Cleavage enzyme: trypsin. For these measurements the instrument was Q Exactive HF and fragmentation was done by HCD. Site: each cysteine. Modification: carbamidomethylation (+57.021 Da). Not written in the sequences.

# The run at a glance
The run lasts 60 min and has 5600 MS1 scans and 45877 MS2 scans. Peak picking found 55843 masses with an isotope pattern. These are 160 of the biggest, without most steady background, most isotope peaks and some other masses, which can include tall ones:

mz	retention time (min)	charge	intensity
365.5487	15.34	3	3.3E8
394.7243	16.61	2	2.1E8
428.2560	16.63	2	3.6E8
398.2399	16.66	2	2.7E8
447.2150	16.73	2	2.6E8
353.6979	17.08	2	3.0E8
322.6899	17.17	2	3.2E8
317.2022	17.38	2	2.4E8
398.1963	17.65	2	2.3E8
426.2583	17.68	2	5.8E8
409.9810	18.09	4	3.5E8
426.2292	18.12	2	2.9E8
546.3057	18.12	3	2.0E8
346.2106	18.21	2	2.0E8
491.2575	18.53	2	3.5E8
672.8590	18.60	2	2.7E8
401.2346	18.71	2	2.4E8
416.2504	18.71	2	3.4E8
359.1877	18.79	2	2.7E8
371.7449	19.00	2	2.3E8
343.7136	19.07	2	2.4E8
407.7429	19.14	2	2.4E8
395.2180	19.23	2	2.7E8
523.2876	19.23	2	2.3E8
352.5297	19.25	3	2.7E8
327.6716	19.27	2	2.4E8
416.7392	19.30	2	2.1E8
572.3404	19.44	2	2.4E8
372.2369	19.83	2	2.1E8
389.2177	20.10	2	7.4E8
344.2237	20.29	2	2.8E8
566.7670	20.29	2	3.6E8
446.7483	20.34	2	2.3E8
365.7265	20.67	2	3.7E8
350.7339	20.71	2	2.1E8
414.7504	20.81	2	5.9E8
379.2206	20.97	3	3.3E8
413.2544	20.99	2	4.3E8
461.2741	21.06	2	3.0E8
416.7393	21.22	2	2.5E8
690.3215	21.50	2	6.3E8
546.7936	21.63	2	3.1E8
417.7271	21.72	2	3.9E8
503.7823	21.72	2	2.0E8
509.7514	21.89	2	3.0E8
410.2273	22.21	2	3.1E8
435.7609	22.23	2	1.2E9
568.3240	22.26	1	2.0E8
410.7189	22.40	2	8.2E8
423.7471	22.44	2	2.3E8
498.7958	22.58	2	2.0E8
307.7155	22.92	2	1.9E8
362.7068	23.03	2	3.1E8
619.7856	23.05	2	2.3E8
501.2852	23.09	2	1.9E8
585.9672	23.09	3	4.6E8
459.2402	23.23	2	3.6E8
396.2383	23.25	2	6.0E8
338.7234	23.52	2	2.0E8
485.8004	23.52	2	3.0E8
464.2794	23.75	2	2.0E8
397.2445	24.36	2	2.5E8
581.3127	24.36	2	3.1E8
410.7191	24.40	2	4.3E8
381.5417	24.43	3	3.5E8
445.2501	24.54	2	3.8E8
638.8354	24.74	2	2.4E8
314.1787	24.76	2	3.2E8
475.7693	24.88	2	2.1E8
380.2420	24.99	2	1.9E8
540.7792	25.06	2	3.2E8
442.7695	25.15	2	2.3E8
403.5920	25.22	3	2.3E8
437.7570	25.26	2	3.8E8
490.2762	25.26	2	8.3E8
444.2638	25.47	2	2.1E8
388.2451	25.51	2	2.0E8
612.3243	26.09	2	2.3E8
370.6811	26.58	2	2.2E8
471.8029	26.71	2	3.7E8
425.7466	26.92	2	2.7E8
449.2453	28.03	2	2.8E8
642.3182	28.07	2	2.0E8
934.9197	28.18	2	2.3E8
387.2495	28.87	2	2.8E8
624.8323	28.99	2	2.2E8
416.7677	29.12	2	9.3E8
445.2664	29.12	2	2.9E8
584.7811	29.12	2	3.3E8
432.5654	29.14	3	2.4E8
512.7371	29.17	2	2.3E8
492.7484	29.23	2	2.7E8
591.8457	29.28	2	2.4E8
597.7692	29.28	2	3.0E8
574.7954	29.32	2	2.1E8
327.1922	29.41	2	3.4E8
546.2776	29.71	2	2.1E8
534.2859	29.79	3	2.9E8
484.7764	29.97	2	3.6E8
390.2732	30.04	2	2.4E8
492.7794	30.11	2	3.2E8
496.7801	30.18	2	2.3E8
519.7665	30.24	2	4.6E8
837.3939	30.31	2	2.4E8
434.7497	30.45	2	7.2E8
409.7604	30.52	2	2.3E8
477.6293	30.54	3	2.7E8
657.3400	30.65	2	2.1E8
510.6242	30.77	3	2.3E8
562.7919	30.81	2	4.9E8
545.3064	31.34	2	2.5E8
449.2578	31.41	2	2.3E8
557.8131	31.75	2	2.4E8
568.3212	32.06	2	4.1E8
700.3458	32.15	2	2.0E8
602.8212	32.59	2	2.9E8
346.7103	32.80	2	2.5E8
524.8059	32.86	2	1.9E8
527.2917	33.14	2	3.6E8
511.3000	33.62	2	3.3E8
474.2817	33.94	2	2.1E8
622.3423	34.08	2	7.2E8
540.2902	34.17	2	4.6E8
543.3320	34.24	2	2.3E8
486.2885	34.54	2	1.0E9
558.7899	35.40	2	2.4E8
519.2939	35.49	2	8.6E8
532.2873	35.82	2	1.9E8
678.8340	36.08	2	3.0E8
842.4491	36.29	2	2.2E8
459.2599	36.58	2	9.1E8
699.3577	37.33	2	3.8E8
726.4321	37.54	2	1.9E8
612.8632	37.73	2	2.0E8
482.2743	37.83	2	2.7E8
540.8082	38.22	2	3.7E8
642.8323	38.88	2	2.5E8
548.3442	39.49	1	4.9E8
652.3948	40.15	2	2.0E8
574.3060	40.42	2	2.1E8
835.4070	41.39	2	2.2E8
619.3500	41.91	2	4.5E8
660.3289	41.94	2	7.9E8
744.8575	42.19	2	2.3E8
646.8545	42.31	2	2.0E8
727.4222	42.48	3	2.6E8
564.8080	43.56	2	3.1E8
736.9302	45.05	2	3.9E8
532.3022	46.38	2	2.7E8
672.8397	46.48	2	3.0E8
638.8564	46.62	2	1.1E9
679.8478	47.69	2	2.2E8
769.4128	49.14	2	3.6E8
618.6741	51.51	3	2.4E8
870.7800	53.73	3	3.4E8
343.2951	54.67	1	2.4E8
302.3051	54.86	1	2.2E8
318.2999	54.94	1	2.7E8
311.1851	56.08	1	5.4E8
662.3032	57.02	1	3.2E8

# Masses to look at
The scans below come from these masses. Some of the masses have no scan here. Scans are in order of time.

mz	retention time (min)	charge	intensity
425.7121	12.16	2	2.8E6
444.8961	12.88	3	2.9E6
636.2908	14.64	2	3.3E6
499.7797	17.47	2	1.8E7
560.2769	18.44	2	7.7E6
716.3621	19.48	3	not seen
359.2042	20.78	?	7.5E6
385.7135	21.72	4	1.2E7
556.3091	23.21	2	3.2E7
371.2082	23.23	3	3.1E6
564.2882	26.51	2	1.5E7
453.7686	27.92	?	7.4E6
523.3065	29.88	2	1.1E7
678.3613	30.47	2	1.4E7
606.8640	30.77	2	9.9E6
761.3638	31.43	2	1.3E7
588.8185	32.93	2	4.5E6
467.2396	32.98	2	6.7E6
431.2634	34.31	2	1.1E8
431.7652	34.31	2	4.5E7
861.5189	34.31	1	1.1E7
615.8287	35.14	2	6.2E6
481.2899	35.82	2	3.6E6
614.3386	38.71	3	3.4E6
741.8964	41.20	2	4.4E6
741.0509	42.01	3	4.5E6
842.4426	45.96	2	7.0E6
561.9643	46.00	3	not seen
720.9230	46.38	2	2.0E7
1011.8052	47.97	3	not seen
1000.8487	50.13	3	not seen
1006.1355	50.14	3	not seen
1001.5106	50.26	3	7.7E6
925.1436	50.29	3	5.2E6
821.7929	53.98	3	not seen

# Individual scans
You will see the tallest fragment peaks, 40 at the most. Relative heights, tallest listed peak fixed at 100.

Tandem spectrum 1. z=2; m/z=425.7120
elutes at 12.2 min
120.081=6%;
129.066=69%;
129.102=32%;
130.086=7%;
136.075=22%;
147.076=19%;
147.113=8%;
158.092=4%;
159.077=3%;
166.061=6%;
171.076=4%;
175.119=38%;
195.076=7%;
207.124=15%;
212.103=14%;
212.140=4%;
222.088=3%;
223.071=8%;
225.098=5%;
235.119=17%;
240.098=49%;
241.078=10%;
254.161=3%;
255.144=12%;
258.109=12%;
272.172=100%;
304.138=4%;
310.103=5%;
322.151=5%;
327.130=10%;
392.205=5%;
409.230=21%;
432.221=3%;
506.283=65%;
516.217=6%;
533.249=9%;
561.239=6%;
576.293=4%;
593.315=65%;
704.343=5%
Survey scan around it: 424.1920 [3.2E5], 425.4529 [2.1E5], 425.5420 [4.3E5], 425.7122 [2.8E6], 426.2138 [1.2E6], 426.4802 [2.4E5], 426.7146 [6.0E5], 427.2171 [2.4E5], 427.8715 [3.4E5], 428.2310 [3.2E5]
Suggested sequence: not identified

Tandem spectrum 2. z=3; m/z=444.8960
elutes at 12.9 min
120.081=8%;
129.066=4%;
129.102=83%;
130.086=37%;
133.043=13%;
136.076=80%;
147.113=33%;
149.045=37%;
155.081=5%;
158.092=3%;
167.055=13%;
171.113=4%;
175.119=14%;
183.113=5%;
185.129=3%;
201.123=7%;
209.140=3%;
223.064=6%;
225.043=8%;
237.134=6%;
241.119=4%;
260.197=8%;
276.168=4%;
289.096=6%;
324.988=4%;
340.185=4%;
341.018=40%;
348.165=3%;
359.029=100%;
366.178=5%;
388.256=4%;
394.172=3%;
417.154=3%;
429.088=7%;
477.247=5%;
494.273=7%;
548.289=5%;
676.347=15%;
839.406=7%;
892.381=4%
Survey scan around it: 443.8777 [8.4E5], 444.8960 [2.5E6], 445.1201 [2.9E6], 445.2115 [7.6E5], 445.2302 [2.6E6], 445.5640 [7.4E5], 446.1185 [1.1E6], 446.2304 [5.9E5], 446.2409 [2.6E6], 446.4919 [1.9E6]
Suggested sequence: KEVHYGACGALK, probability 99%
Annotated peaks: 147.113 -> y1 | 260.197 -> y2 | 388.256 -> y4 | 548.289 -> y5 | 676.347 -> y7 | 839.406 -> y8 | 494.273 -> b4 | 129.102 -> y1-H2O | 130.086 -> y1-NH3 | 241.119 -> b2-NH3 | 340.185 -> b3-NH3 | 477.247 -> b4-NH3 | 289.096 -> GAC internal | 348.165 -> EVH-H2O internal | 366.178 -> EVH internal | 133.043 -> immonium C(cam) | 136.076 -> immonium Y

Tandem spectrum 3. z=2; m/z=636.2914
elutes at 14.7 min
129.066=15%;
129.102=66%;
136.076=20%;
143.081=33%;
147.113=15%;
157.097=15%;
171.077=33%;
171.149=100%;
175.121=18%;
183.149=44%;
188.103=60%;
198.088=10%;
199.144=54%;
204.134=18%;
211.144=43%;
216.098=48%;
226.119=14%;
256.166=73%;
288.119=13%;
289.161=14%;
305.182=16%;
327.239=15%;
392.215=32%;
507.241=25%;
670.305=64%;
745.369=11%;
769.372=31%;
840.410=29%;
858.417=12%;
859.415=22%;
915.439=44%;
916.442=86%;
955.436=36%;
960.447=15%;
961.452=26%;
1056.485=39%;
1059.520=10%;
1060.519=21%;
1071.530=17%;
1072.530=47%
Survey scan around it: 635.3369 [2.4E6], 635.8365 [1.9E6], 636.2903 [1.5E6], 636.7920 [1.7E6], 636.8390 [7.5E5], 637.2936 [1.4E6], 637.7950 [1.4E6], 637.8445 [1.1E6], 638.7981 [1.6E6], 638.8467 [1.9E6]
Suggested sequence: NTTDAVYDSTGK, probability 99%
Annotated peaks: 147.113 -> y1 | 204.134 -> y2 | 305.182 -> y3 | 392.215 -> y4 | 507.241 -> y5 | 670.305 -> y6 | 769.372 -> y7 | 840.410 -> y8 | 955.436 -> y9 | 1056.485 -> y10 | 216.098 -> b2 | 129.102 -> y1-H2O | 198.088 -> b2-H2O | 188.103 -> a2 | 288.119 -> TDA internal | 136.076 -> immonium Y

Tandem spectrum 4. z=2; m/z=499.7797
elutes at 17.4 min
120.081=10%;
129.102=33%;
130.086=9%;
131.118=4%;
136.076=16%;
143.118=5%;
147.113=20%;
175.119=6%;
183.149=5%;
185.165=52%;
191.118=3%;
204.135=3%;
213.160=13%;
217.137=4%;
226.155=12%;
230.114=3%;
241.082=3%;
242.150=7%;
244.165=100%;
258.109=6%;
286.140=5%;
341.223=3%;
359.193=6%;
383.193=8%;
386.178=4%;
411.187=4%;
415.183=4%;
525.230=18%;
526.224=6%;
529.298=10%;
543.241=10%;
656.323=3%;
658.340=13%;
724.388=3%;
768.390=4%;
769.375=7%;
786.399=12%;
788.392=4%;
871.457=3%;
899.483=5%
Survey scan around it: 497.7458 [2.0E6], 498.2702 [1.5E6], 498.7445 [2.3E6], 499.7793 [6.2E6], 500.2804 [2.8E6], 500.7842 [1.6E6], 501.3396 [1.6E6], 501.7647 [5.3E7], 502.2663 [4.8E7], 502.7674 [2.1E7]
Suggested sequence: VLQEGIDPK, probability 99%
Annotated peaks: 147.113 -> y1 | 244.165 -> y2 | 359.193 -> y3 | 529.298 -> y5 | 658.340 -> y6 | 786.399 -> y7 | 899.483 -> y8 | 213.160 -> b2 | 129.102 -> y1-H2O | 130.086 -> y1-NH3 | 226.155 -> y2-H2O | 768.390 -> y7-H2O | 769.375 -> y7-NH3 | 185.165 -> a2 | 230.114 -> QE-CO internal | 242.150 -> LQ internal | 258.109 -> QE internal | 286.140 -> GID internal | 383.193 -> GIDP internal | 415.183 -> EGID internal

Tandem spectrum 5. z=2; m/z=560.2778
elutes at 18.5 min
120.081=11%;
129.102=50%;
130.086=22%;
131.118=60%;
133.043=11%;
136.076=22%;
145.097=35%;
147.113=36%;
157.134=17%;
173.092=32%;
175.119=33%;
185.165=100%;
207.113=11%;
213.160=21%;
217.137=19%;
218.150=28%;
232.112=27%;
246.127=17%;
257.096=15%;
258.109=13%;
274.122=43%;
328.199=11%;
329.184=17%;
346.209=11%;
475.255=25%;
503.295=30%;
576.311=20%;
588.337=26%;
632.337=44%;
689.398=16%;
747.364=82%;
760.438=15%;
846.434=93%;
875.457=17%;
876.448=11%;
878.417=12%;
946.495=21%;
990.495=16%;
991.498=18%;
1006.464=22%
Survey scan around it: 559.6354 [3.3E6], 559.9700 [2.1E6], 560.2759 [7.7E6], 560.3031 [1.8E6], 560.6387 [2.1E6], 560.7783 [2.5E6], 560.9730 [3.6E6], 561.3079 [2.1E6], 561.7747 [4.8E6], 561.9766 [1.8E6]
Suggested sequence: LCVDEGATVR, probability 99%
Annotated peaks: 175.119 -> y1 | 503.295 -> y5 | 632.337 -> y6 | 747.364 -> y7 | 846.434 -> y8 | 1006.464 -> y9 | 274.122 -> b2 | 246.127 -> a2 | 258.109 -> EGA internal | 329.184 -> GATV internal | 133.043 -> immonium C(cam)

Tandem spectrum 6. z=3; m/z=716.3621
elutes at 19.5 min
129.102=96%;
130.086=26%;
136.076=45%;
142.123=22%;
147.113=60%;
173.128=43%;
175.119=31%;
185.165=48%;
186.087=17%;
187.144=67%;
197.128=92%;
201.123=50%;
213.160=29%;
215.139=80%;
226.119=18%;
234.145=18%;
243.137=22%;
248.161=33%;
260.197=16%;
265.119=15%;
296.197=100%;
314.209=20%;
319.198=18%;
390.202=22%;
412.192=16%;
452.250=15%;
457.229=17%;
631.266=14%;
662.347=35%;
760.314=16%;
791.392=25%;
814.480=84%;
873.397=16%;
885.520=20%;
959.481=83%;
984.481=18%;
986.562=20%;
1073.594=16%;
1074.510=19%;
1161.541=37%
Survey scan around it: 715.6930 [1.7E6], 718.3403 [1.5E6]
Suggested sequence: ITVIEADNKSDPAESANAATK with an M+2 precursor, probability 99%
Annotated peaks: 147.113 -> y1 | 248.161 -> y2 | 319.198 -> y3 | 662.347 -> y7 | 791.392 -> y8 | 959.481 -> y10 | 1074.510 -> y11 | 1161.541 -> y12 | 215.139 -> b2 | 314.209 -> b3 | 129.102 -> y1-H2O | 130.086 -> y1-NH3 | 197.128 -> b2-H2O | 296.197 -> b3-H2O | 187.144 -> a2 | 173.128 -> TV-CO internal | 185.165 -> VI-CO internal | 186.087 -> AN internal | 201.123 -> TV internal | 213.160 -> VI internal

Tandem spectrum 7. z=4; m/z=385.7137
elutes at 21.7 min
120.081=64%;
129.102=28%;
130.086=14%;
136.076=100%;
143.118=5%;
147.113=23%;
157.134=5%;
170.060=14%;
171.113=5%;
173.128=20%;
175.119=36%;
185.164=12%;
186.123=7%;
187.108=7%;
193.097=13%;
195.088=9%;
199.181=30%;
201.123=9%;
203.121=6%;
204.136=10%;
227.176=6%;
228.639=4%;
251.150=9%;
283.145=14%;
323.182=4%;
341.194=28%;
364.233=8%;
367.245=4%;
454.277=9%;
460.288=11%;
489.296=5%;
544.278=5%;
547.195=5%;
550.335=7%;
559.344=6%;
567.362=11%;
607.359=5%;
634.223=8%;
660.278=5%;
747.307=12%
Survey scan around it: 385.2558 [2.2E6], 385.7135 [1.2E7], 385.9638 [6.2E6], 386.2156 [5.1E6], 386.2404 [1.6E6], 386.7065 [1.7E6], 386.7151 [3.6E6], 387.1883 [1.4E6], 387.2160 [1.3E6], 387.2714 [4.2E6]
Suggested sequence: ILDRCDSILIHGK, probability 99%
Annotated peaks: 147.113 -> y1 | 204.136 -> y2 | 341.194 -> y3 | 454.277 -> y4 | 567.362 -> y5 | 227.176 -> b2 | 129.102 -> y1-H2O | 130.086 -> y1-NH3 | 186.123 -> y2-H2O | 187.108 -> y2-NH3 | 323.182 -> y3-H2O | 550.335 -> y5-NH3 | 199.181 -> a2 | 364.233 -> LIH internal | 547.195 -> DRCD internal

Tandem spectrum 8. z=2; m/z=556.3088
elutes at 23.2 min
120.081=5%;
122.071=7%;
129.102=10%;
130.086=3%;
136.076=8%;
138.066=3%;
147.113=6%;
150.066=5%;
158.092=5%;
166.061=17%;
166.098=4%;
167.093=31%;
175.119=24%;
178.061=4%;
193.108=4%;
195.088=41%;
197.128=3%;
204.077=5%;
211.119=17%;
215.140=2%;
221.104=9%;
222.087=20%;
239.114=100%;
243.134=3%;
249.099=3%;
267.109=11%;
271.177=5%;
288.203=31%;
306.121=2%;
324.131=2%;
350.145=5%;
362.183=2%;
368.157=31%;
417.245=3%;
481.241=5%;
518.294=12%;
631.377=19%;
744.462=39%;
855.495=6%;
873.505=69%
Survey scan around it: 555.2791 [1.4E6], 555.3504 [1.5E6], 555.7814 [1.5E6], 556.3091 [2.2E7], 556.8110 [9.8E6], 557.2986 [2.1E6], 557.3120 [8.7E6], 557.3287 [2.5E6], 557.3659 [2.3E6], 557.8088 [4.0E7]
Suggested sequence: THELLTELR, probability 99%
Annotated peaks: 175.119 -> y1 | 288.203 -> y2 | 417.245 -> y3 | 518.294 -> y4 | 631.377 -> y5 | 744.462 -> y6 | 873.505 -> y7 | 239.114 -> b2 | 368.157 -> b3 | 481.241 -> b4 | 158.092 -> y1-NH3 | 271.177 -> y2-NH3 | 855.495 -> y7-H2O | 221.104 -> b2-H2O | 350.145 -> b3-H2O | 211.119 -> a2 | 197.128 -> LT-H2O internal | 215.140 -> LT internal | 243.134 -> EL internal | 249.099 -> HE-H2O internal | 267.109 -> HE internal

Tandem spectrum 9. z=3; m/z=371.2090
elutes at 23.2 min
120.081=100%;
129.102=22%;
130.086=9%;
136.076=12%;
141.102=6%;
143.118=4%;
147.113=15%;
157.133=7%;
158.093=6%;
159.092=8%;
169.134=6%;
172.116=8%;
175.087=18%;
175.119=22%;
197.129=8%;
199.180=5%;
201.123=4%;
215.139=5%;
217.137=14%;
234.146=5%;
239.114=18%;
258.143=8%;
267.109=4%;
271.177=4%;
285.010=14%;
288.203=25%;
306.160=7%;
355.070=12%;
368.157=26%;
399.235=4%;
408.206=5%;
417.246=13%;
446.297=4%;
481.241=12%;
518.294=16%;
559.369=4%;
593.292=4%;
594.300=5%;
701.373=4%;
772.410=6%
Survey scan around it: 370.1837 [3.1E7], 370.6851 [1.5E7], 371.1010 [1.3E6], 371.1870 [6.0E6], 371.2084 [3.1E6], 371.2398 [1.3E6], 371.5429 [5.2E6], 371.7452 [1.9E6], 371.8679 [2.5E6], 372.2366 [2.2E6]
The same neutral mass as scan 8, in a different charge state and at about the same time. Recurring here: that scan's b2, b3, b4, y1, y2, y3 and y4.
Suggested sequence: THELLTELR, probability 99%
Annotated peaks: 175.119 -> y1 | 288.203 -> y2 | 417.246 -> y3 | 518.294 -> y4 | 239.114 -> b2 | 368.157 -> b3 | 481.241 -> b4 | 158.093 -> y1-NH3 | 271.177 -> y2-NH3 | 399.235 -> y3-H2O

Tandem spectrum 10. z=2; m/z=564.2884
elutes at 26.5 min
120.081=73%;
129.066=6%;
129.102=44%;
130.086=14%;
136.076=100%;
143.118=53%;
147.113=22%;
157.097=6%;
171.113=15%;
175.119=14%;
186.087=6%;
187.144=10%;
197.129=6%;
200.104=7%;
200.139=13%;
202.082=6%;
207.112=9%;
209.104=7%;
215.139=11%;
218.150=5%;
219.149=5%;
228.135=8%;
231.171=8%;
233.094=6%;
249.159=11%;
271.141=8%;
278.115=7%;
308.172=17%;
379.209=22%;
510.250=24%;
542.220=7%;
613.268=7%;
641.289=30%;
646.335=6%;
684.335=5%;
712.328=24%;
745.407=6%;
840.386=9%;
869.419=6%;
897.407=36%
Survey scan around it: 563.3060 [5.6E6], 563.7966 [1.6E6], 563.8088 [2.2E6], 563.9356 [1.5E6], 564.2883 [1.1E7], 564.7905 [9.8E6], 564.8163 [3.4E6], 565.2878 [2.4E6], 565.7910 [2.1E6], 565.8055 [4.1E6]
Suggested sequence: VAHAMMAQGIV, probability 99%
Annotated peaks: 231.171 -> y2 | 171.113 -> b2 | 308.172 -> b3 | 379.209 -> b4 | 510.250 -> b5 | 641.289 -> b6 | 712.328 -> b7 | 840.386 -> b8 | 897.407 -> b9 | 143.118 -> a2 | 684.335 -> a7

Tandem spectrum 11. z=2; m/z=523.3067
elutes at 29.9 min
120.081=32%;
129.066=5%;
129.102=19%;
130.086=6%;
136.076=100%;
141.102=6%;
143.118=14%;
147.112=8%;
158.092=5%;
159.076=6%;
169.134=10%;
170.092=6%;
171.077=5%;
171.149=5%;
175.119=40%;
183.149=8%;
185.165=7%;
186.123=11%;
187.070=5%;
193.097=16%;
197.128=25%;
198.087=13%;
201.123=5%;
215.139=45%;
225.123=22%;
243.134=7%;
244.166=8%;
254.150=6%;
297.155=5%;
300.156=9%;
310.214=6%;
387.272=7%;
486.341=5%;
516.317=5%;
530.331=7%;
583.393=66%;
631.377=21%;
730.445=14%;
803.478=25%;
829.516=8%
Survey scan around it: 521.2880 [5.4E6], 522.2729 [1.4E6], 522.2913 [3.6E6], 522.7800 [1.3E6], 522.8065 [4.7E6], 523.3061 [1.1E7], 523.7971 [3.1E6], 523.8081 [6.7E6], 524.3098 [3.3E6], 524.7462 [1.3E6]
Suggested sequence: ELGYPVIVR, probability 99%
Annotated peaks: 175.119 -> y1 | 387.272 -> y3 | 486.341 -> y4 | 583.393 -> y5 | 803.478 -> y7 | 243.134 -> b2 | 300.156 -> b3 | 158.092 -> y1-NH3 | 225.123 -> b2-H2O | 215.139 -> a2 | 169.134 -> PV-CO internal | 197.128 -> PV internal | 310.214 -> PVI internal | 136.076 -> immonium Y

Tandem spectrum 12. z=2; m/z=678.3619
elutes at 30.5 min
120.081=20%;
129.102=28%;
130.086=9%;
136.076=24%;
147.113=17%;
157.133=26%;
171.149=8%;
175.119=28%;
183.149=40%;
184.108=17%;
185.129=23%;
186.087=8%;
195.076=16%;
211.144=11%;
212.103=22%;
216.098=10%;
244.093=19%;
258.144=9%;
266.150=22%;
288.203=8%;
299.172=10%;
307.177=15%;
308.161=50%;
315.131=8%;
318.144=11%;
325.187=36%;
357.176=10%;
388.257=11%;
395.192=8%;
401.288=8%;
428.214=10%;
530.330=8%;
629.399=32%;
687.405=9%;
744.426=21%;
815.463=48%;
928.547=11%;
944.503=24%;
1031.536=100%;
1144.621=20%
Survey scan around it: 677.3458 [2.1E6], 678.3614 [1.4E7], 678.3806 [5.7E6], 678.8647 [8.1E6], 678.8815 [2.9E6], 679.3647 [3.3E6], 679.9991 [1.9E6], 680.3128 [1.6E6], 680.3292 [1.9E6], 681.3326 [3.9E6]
Suggested sequence: NPISEADVE(me)IVR, probability 50%; NPISEADVEIVR(me), probability 15%
Annotated peaks (first sequence): 175.119 -> y1 | 530.330 -> y4 | 629.399 -> y5 | 744.426 -> y6 | 815.463 -> y7 | 944.503 -> y8 | 1031.536 -> y9 | 1144.621 -> y10 | 212.103 -> b2 | 325.187 -> b3 | 195.076 -> b2-NH3 | 307.177 -> b3-H2O | 308.161 -> b3-NH3 | 395.192 -> b4-NH3 | 184.108 -> a2 | 183.149 -> PI-CO internal | 211.144 -> PI internal

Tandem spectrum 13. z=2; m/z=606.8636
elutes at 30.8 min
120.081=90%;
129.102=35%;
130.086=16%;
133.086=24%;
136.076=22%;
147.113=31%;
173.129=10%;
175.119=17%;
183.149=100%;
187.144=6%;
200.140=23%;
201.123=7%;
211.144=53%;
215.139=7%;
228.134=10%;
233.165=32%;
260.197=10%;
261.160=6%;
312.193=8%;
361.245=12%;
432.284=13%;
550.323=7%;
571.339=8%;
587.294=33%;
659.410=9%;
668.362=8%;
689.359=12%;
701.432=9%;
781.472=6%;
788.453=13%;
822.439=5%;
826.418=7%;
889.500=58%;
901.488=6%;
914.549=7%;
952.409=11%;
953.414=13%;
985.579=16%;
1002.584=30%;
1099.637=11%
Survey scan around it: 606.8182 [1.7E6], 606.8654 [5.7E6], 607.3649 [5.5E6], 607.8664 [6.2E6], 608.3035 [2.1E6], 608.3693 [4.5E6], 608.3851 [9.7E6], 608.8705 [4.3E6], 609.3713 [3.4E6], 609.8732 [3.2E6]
Suggested sequence: IPLTENIATLK, probability 99%
Annotated peaks: 147.113 -> y1 | 260.197 -> y2 | 361.245 -> y3 | 432.284 -> y4 | 659.410 -> y6 | 788.453 -> y7 | 889.500 -> y8 | 1002.584 -> y9 | 1099.637 -> y10 | 550.323 -> y10²⁺ | 211.144 -> b2 | 668.362 -> b6 | 129.102 -> y1-H2O | 130.086 -> y1-NH3 | 183.149 -> a2 | 187.144 -> LT-CO internal | 200.140 -> NI-CO internal | 215.139 -> LT internal | 228.134 -> NI internal | 312.193 -> PLT internal

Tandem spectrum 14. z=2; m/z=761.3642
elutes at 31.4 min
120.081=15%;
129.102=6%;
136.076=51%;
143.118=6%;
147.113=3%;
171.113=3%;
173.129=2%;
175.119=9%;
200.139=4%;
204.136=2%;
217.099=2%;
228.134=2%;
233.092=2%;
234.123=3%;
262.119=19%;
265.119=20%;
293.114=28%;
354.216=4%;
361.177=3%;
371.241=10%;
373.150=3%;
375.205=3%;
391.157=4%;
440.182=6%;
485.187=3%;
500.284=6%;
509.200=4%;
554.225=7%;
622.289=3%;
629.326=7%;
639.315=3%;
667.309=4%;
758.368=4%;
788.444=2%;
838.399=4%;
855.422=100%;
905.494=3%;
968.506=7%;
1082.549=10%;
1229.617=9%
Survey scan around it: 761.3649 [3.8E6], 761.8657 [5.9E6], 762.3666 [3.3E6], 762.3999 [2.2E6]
Suggested sequence: YEFNIPEEEPVR, probability 99%
Annotated peaks: 175.119 -> y1 | 371.241 -> y3 | 500.284 -> y4 | 629.326 -> y5 | 758.368 -> y6 | 855.422 -> y7 | 968.506 -> y8 | 1082.549 -> y9 | 1229.617 -> y10 | 293.114 -> b2 | 440.182 -> b3 | 554.225 -> b4 | 667.309 -> b5 | 354.216 -> y3-NH3 | 838.399 -> y7-NH3 | 265.119 -> a2 | 639.315 -> a5 | 200.139 -> NI-CO internal | 228.134 -> NI internal | 234.123 -> FN-CO internal | 262.119 -> FN internal | 375.205 -> FNI internal | 485.187 -> PEEE internal | 120.081 -> immonium F | 136.076 -> immonium Y

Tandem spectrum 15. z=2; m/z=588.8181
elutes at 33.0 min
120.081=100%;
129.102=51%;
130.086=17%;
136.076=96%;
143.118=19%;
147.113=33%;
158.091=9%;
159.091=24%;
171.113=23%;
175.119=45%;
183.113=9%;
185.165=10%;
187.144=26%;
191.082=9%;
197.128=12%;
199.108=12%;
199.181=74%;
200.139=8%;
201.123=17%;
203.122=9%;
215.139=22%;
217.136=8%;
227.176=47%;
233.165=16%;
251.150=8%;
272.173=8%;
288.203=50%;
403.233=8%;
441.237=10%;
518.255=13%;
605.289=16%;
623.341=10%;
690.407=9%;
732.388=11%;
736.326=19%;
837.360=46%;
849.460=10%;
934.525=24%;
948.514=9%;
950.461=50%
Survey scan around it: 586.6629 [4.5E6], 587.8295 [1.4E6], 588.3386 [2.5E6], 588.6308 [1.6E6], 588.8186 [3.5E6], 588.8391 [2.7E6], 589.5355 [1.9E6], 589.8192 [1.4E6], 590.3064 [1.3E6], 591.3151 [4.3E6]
Suggested sequence: LLLTMSDDIR, probability 99%
Annotated peaks: 175.119 -> y1 | 288.203 -> y2 | 403.233 -> y3 | 518.255 -> y4 | 605.289 -> y5 | 736.326 -> y6 | 950.461 -> y8 | 227.176 -> b2 | 158.091 -> y1-NH3 | 199.181 -> a2

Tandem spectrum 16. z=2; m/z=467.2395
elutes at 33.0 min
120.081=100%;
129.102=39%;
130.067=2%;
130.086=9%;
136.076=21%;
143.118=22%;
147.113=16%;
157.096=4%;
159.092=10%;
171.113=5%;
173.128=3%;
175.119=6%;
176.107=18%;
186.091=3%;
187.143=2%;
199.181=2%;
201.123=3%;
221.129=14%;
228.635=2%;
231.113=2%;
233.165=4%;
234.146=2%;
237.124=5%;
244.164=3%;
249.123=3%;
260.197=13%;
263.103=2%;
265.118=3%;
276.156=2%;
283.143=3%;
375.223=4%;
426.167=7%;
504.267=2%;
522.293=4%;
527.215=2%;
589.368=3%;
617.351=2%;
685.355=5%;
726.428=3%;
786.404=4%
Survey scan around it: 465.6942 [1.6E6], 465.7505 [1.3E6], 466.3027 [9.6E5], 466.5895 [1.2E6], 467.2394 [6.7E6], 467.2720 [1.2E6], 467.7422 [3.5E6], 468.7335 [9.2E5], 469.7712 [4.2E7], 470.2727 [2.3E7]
Suggested sequence: FTYFDLK, probability 98%
Annotated peaks: 147.113 -> y1 | 260.197 -> y2 | 375.223 -> y3 | 522.293 -> y4 | 685.355 -> y5 | 786.404 -> y6 | 249.123 -> b2 | 129.102 -> y1-H2O | 130.086 -> y1-NH3 | 231.113 -> b2-H2O | 221.129 -> a2 | 237.124 -> TY-CO internal | 263.103 -> FD internal | 265.118 -> TY internal | 426.167 -> YFD internal | 527.215 -> TYFD internal | 120.081 -> immonium F | 136.076 -> immonium Y

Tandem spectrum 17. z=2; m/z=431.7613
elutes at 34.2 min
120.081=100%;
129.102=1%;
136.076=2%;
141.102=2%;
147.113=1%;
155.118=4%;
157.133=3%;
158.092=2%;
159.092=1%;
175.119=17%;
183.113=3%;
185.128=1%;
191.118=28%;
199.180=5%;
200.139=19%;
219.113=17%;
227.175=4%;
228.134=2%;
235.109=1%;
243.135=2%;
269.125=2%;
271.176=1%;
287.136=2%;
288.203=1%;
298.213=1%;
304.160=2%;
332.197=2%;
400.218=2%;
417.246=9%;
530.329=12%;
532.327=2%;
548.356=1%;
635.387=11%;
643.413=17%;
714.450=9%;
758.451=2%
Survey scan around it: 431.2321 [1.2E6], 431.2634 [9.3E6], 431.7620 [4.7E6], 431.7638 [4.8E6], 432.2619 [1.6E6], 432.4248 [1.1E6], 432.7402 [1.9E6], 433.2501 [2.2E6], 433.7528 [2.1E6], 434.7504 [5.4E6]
Suggested sequence: FALLLER with an M+1 precursor, probability 45%; FAIILER with an M+1 precursor, probability 45%
Annotated peaks (first sequence): 175.119 -> y1 | 304.160 -> y2 | 417.246 -> y3 | 530.329 -> y4 | 643.413 -> y5 | 714.450 -> y6 | 219.113 -> b2 | 332.197 -> b3 | 158.092 -> y1-NH3 | 287.136 -> y2-NH3 | 400.218 -> y3-NH3 | 191.118 -> a2 | 157.133 -> AL-CO internal | 185.128 -> AL internal | 199.180 -> LL-CO internal | 227.175 -> LL internal | 243.135 -> LE internal | 298.213 -> ALL internal | 120.081 -> immonium F

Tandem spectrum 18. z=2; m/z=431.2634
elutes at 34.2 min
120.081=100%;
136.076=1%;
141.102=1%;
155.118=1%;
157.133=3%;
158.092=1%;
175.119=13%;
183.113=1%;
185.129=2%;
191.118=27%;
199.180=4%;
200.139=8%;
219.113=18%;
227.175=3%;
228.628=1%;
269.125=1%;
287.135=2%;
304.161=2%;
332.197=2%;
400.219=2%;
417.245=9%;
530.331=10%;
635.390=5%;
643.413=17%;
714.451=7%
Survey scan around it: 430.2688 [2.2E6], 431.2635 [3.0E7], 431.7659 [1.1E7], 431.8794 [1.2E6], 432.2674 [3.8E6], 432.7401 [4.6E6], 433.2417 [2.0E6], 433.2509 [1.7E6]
Suggested sequence: FALLLER, probability 99%
Annotated peaks: 175.119 -> y1 | 304.161 -> y2 | 417.245 -> y3 | 530.331 -> y4 | 643.413 -> y5 | 714.451 -> y6 | 219.113 -> b2 | 332.197 -> b3 | 158.092 -> y1-NH3 | 287.135 -> y2-NH3 | 400.219 -> y3-NH3 | 191.118 -> a2 | 157.133 -> AL-CO internal | 185.129 -> AL internal | 199.180 -> LL-CO internal | 227.175 -> LL internal | 120.081 -> immonium F

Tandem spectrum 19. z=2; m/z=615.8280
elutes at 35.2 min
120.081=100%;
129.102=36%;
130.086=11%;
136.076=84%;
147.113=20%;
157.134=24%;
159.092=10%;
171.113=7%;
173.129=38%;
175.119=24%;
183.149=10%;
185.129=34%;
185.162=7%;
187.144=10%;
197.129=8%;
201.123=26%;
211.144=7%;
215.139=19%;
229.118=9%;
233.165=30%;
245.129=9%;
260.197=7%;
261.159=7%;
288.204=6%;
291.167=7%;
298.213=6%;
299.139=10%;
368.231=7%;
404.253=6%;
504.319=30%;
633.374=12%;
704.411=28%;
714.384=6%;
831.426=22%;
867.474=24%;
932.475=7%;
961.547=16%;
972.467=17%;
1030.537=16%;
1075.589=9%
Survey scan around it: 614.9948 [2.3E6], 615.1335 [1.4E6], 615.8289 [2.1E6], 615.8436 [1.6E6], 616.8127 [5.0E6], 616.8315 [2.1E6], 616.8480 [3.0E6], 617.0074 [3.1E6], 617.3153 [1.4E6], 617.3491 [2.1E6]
Suggested sequence: SLYYATFPIR, probability 99%
Annotated peaks: 175.119 -> y1 | 288.204 -> y2 | 633.374 -> y5 | 704.411 -> y6 | 867.474 -> y7 | 1030.537 -> y8 | 201.123 -> b2 | 368.231 -> y3-NH3 | 173.129 -> a2 | 183.149 -> PI-CO internal | 211.144 -> PI internal | 245.129 -> FP internal | 120.081 -> immonium F | 136.076 -> immonium Y

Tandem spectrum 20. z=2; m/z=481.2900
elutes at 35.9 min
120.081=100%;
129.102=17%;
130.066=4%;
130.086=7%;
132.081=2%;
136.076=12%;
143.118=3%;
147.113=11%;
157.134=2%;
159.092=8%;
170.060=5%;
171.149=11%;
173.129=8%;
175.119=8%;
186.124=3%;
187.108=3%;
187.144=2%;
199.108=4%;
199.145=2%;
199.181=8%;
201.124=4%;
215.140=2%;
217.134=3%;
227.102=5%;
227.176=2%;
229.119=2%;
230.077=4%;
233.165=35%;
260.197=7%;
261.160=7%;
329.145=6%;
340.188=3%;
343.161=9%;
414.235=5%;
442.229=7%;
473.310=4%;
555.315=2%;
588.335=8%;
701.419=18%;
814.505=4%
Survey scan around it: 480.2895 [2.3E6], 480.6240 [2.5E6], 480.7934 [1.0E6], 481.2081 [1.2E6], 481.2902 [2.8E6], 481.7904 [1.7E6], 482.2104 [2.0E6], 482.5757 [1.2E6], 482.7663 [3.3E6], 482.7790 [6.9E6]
Suggested sequence: LIDFVLNK, probability 65%
Annotated peaks: 147.113 -> y1 | 261.160 -> y2 | 473.310 -> y4 | 227.176 -> b2 | 588.335 -> b5 | 701.419 -> b6 | 129.102 -> y1-H2O | 130.086 -> y1-NH3 | 199.181 -> a2 | 201.124 -> ID-CO internal | 229.119 -> ID internal | 120.081 -> immonium F

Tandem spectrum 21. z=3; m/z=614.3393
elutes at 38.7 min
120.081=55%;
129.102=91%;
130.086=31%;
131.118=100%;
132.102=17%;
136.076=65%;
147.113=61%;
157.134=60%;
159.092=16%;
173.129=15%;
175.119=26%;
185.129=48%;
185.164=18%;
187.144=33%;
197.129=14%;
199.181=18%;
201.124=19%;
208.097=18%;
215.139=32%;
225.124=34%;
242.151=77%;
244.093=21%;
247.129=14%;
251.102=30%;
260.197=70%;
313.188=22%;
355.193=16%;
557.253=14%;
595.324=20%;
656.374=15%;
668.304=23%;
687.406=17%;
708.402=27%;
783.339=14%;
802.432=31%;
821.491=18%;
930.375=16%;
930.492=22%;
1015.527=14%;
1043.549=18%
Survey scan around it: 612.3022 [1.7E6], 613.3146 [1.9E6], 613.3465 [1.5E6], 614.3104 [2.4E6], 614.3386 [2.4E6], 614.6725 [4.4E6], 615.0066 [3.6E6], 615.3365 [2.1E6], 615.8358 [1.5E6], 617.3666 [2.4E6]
Suggested sequence: LQALENEIKDIQADLK, probability 90%
Annotated peaks: 147.113 -> y1 | 260.197 -> y2 | 687.406 -> y6 | 802.432 -> y7 | 242.151 -> b2 | 313.188 -> b3 | 129.102 -> y1-H2O | 130.086 -> y1-NH3 | 225.124 -> b2-NH3

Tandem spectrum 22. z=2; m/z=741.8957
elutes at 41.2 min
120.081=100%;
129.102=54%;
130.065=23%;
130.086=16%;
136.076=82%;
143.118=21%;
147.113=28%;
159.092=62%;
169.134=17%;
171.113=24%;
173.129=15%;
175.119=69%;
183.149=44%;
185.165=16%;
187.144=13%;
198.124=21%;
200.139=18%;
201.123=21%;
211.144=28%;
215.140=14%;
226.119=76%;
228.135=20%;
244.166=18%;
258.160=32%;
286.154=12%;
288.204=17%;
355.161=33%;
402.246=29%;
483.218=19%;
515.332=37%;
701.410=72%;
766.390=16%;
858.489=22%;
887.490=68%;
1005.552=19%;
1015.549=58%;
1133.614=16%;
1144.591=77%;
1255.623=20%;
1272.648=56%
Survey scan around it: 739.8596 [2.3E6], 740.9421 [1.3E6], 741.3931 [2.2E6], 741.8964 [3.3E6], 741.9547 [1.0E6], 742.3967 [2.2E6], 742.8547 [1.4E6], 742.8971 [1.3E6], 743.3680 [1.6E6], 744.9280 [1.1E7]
Suggested sequence: LPQEQWWLNLR, probability 99%
Annotated peaks: 175.119 -> y1 | 288.204 -> y2 | 402.246 -> y3 | 515.332 -> y4 | 701.410 -> y5 | 887.490 -> y6 | 1015.549 -> y7 | 1144.591 -> y8 | 1272.648 -> y9 | 211.144 -> b2 | 1255.623 -> y9-NH3 | 183.149 -> a2 | 198.124 -> PQ-CO internal | 200.139 -> LN-CO internal | 226.119 -> PQ internal | 228.135 -> LN internal | 355.161 -> PQE internal | 483.218 -> PQEQ internal | 159.092 -> immonium W

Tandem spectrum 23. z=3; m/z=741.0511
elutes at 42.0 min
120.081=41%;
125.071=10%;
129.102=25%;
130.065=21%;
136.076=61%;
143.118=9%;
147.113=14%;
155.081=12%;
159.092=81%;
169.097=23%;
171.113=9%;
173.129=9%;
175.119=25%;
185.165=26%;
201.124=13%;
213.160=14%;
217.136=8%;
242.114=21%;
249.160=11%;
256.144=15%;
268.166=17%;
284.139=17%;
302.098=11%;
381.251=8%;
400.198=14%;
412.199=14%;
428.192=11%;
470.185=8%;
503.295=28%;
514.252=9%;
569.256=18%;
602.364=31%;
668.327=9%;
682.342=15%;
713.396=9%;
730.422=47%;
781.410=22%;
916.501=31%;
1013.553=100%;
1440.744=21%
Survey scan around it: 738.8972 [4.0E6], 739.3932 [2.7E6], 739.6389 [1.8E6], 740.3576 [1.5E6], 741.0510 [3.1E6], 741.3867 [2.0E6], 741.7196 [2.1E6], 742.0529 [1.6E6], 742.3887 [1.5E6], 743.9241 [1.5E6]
Suggested sequence: not identified
Part of the spectrum fits: IVNGEPAVPGSWPWQVSLQR/3 at m/z 740.72, with 175.119 -> y1 | 213.160 -> b2 | 503.295 -> y4 | 602.364 -> y5 | 730.422 -> y6 | 916.501 -> y7 | 1013.553 -> y8 | 1440.744 -> y12

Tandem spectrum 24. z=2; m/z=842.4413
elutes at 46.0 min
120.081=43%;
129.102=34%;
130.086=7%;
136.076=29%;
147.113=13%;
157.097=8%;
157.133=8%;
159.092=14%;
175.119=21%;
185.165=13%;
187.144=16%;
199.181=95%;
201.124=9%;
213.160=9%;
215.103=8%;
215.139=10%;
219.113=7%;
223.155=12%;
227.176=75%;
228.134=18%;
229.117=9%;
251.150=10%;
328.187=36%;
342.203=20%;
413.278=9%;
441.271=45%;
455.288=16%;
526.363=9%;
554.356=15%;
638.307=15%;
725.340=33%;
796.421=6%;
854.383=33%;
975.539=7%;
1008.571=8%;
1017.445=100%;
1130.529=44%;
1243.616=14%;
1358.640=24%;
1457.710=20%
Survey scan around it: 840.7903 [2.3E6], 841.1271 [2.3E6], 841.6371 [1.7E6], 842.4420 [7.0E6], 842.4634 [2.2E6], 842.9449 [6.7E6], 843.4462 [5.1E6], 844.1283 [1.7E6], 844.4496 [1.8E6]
Suggested sequence: LIVDLIYESGFAGMR, probability 99%
Annotated peaks: 175.119 -> y1 | 638.307 -> y6 | 725.340 -> y7 | 854.383 -> y8 | 1017.445 -> y9 | 1130.529 -> y10 | 1243.616 -> y11 | 1358.640 -> y12 | 1457.710 -> y13 | 227.176 -> b2 | 441.271 -> b4 | 554.356 -> b5 | 199.181 -> a2 | 413.278 -> a4 | 526.363 -> a5 | 185.165 -> IV-CO internal | 201.124 -> DL-CO internal | 213.160 -> IV internal | 215.103 -> VD internal | 219.113 -> FA internal | 229.117 -> DL internal | 328.187 -> IVD internal | 342.203 -> DLI internal | 120.081 -> immonium F | 136.076 -> immonium Y

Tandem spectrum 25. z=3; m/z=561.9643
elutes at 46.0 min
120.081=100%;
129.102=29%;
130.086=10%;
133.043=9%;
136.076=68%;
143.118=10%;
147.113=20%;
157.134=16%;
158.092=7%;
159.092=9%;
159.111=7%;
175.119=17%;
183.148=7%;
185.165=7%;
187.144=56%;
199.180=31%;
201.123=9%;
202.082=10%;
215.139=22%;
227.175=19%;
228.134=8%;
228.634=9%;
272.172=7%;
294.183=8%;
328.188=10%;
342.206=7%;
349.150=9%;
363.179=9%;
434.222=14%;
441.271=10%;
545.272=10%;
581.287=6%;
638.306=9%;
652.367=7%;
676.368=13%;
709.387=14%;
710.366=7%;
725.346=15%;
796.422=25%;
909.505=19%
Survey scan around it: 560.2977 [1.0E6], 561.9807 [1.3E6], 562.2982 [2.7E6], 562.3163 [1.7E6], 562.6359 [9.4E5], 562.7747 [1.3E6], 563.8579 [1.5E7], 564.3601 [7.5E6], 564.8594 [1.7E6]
Same neutral mass as scan 24, in a different charge state and at about the same time. The peaks in common include that scan's b2, b4, y1, y6 and y7.
Suggested sequence: LIVDLIYESGFAGMR, probability 99%
Annotated peaks: 175.119 -> y1 | 363.179 -> y3 | 434.222 -> y4 | 581.287 -> y5 | 638.306 -> y6 | 725.346 -> y7 | 227.175 -> b2 | 441.271 -> b4 | 158.092 -> y1-NH3 | 199.180 -> a2 | 328.188 -> IVD internal | 120.081 -> immonium F | 136.076 -> immonium Y

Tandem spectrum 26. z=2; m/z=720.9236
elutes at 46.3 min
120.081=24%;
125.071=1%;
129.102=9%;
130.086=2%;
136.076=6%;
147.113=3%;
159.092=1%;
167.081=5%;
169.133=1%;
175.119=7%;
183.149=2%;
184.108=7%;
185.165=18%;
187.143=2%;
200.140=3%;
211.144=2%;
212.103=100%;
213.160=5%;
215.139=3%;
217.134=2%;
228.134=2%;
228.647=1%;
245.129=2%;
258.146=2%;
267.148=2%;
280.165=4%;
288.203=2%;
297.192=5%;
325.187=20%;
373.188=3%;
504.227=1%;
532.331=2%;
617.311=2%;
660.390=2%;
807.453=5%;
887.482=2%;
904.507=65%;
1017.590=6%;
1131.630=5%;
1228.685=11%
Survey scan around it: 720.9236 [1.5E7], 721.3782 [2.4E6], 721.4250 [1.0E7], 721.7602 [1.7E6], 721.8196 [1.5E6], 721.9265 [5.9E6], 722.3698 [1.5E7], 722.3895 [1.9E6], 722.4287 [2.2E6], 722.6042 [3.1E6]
Suggested sequence: LVPNIPFQMLLR, probability 99%
Annotated peaks: 175.119 -> y1 | 288.203 -> y2 | 532.331 -> y4 | 660.390 -> y5 | 807.453 -> y6 | 904.507 -> y7 | 1017.590 -> y8 | 1131.630 -> y9 | 1228.685 -> y10 | 213.160 -> b2 | 887.482 -> y7-NH3 | 185.165 -> a2 | 183.149 -> IP-CO internal | 184.108 -> PN-CO internal | 200.140 -> NI-CO internal | 211.144 -> IP internal | 212.103 -> PN internal | 217.134 -> PF-CO internal | 228.134 -> NI internal | 245.129 -> PF internal | 325.187 -> PNI internal | 373.188 -> PFQ internal | 504.227 -> PFQM internal | 617.311 -> PFQML internal | 120.081 -> immonium F

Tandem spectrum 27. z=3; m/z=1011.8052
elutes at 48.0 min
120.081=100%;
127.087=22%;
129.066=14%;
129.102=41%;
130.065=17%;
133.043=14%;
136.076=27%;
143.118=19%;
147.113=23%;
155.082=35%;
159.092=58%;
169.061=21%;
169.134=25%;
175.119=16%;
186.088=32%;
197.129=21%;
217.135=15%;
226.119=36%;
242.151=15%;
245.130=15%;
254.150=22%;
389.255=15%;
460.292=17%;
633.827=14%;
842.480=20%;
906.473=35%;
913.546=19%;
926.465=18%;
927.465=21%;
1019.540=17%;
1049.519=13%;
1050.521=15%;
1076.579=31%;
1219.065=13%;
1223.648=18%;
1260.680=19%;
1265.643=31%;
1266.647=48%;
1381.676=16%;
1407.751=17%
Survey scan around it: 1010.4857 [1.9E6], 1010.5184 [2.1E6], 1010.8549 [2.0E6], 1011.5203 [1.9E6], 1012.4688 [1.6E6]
Suggested sequence: GQGPAWANSLFEDFCEFGLGM(ox)ELANKK with an M+1 precursor, probability 85%; GQGPAWAN(deam)SLFEDFCEFGLGM(ox)ELANKK, probability 5%
Annotated peaks (first sequence): 147.113 -> y1 | 389.255 -> y3 | 460.292 -> y4 | 906.473 -> y8 | 1076.579 -> y10 | 1223.648 -> y11 | 186.088 -> b2 | 129.102 -> y1-H2O | 842.480 -> y8-CH4SO | 169.061 -> b2-NH3 | 226.119 -> GPA internal | 120.081 -> immonium F | 133.043 -> immonium C(cam) | 159.092 -> immonium W

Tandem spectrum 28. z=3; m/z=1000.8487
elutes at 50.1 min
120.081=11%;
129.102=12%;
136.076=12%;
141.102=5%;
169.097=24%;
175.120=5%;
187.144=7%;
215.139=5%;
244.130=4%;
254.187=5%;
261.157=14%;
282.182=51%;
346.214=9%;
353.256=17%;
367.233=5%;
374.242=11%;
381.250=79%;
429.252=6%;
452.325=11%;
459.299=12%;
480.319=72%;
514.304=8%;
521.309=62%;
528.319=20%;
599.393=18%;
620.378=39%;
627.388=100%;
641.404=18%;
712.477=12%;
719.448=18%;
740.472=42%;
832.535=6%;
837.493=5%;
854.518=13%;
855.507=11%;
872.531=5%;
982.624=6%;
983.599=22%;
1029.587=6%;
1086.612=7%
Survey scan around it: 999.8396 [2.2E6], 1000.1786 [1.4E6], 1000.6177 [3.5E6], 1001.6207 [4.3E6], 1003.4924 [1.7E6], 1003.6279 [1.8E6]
Suggested sequence: ELGADQVMAWPTAEIAVMGPAGAANIIFR with an M+1 precursor, probability 40%; VPAVPVRNLHQSGFSLSGSQADDHVARR, probability 20%
Annotated peaks (first sequence): 175.120 -> y1 | 1029.587 -> y10 | 1086.612 -> y11 | 215.139 -> a2 | 120.081 -> immonium F

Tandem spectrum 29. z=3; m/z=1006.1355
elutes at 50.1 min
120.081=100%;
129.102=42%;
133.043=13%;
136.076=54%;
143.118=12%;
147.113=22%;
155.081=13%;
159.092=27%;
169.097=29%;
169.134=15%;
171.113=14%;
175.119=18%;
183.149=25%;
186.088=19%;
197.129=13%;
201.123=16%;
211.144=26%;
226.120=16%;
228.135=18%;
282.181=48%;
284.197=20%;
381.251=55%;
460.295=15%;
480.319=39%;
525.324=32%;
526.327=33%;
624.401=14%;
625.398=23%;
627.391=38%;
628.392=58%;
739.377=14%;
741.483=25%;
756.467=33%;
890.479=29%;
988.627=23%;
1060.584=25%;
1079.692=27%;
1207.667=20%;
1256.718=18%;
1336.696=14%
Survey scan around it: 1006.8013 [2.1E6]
Suggested sequence: GQGPAWANSLFEDFCEFGLGMELANKK, probability 90%
Annotated peaks: 147.113 -> y1 | 890.479 -> y8 | 1060.584 -> y10 | 1336.696 -> y12 | 186.088 -> b2 | 129.102 -> y1-H2O | 226.120 -> GPA internal | 228.135 -> GLG internal | 120.081 -> immonium F | 133.043 -> immonium C(cam) | 159.092 -> immonium W

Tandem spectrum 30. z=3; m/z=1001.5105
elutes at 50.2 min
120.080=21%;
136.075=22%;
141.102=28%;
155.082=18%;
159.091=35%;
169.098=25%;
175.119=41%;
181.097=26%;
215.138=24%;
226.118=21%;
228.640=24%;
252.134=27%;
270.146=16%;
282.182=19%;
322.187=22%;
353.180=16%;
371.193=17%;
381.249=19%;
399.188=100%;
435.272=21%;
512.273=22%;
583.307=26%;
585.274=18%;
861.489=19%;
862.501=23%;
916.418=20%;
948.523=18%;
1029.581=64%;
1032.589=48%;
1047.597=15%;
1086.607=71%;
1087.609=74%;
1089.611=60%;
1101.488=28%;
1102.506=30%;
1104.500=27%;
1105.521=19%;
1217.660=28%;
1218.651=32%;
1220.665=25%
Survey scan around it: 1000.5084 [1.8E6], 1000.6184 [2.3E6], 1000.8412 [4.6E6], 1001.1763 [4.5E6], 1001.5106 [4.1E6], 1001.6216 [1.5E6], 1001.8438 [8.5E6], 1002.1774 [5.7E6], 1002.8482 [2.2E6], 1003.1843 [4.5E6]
Suggested sequence: ELGADQVMAWPTAEIAVMGPAGAANIIFR with an M+3 precursor, probability 85%
Annotated peaks: 175.119 -> y1 | 322.187 -> y2 | 435.272 -> y3 | 861.489 -> y8 | 1029.581 -> y10 | 1086.607 -> y11 | 371.193 -> b4 | 353.180 -> b4-H2O | 215.138 -> a2 | 226.118 -> GPA internal | 252.134 -> PTA-H2O internal | 270.146 -> PTA internal | 399.188 -> PTAE internal | 512.273 -> PTAEI internal | 583.307 -> PTAEIA internal | 120.080 -> immonium F | 159.091 -> immonium W | 1087.609 -> y11 isotope

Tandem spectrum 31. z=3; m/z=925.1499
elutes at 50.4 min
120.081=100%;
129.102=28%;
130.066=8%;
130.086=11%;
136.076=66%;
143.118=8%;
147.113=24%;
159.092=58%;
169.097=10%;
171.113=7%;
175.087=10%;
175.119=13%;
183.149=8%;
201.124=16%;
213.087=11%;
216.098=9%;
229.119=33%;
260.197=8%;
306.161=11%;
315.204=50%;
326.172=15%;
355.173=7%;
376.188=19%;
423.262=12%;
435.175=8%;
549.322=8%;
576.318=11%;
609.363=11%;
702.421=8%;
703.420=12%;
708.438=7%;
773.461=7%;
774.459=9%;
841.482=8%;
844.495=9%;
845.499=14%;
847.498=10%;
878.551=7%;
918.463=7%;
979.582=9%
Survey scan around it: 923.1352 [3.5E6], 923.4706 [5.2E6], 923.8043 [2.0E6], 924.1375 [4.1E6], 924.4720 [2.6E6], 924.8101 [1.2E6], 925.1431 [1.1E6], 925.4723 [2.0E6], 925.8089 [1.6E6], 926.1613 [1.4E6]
Suggested sequence: IDFWPDIIHLNDWQTGLVSVYLK with an M+1 precursor, probability 80%; IDFWPDIIHLN(deam)DWQTGLVSVYLK, probability 5%
Annotated peaks (first sequence): 147.113 -> y1 | 260.197 -> y2 | 423.262 -> y3 | 609.363 -> y5 | 708.438 -> y6 | 878.551 -> y8 | 979.582 -> y9 | 229.119 -> b2 | 376.188 -> b3 | 129.102 -> y1-H2O | 130.086 -> y1-NH3 | 201.124 -> a2 | 143.118 -> GL-CO internal | 171.113 -> GL internal | 213.087 -> PD internal | 326.172 -> PDI internal | 576.318 -> PDIIH internal | 120.081 -> immonium F | 136.076 -> immonium Y | 159.092 -> immonium W

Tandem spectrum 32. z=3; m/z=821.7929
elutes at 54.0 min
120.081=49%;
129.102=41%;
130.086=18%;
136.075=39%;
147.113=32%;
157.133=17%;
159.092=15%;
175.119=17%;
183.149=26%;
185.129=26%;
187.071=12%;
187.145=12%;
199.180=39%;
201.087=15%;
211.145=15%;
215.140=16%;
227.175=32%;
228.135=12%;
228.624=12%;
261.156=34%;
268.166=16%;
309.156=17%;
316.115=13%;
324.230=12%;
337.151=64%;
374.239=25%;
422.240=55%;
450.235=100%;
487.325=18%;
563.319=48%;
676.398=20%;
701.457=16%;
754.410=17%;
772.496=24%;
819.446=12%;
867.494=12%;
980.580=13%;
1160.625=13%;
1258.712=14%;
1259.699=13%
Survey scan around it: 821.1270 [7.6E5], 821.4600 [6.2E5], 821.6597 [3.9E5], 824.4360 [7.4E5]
Suggested sequence: no confident match

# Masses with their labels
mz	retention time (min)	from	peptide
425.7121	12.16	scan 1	unknown
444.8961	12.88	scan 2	KEVHYGACGALK
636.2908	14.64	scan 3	NTTDAVYDSTGK
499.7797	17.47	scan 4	VLQEGIDPK
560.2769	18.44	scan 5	LCVDEGATVR
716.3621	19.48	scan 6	ITVIEADNKSDPAESANAATK with an M+2 precursor
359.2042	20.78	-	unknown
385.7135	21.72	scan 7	ILDRCDSILIHGK
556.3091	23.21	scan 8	THELLTELR
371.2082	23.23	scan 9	THELLTELR
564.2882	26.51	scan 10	VAHAMMAQGIV
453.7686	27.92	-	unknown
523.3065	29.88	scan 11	ELGYPVIVR
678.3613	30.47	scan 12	NPISEADVE(me)IVR (only a guess)
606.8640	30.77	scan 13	IPLTENIATLK
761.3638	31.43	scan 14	YEFNIPEEEPVR
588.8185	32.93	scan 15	LLLTMSDDIR
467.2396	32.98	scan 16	FTYFDLK
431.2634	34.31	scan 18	FALLLER
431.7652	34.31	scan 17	FALLLER with an M+1 precursor (I or L uncertain)
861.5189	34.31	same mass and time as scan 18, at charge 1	FALLLER
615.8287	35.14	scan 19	SLYYATFPIR
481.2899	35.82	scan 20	LIDFVLNK (uncertain)
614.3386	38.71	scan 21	LQALENEIKDIQADLK
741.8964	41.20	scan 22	LPQEQWWLNLR
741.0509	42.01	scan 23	unknown
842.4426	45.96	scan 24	LIVDLIYESGFAGMR
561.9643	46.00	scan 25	LIVDLIYESGFAGMR
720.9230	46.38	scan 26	LVPNIPFQMLLR
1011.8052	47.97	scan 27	GQGPAWANSLFEDFCEFGLGM(ox)ELANKK with an M+1 precursor
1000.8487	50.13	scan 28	ELGADQVMAWPTAEIAVMGPAGAANIIFR with an M+1 precursor (only a guess)
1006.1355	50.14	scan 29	GQGPAWANSLFEDFCEFGLGMELANKK
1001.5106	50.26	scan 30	ELGADQVMAWPTAEIAVMGPAGAANIIFR with an M+3 precursor
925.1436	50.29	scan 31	IDFWPDIIHLNDWQTGLVSVYLK with an M+1 precursor (uncertain)
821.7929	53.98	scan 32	unknown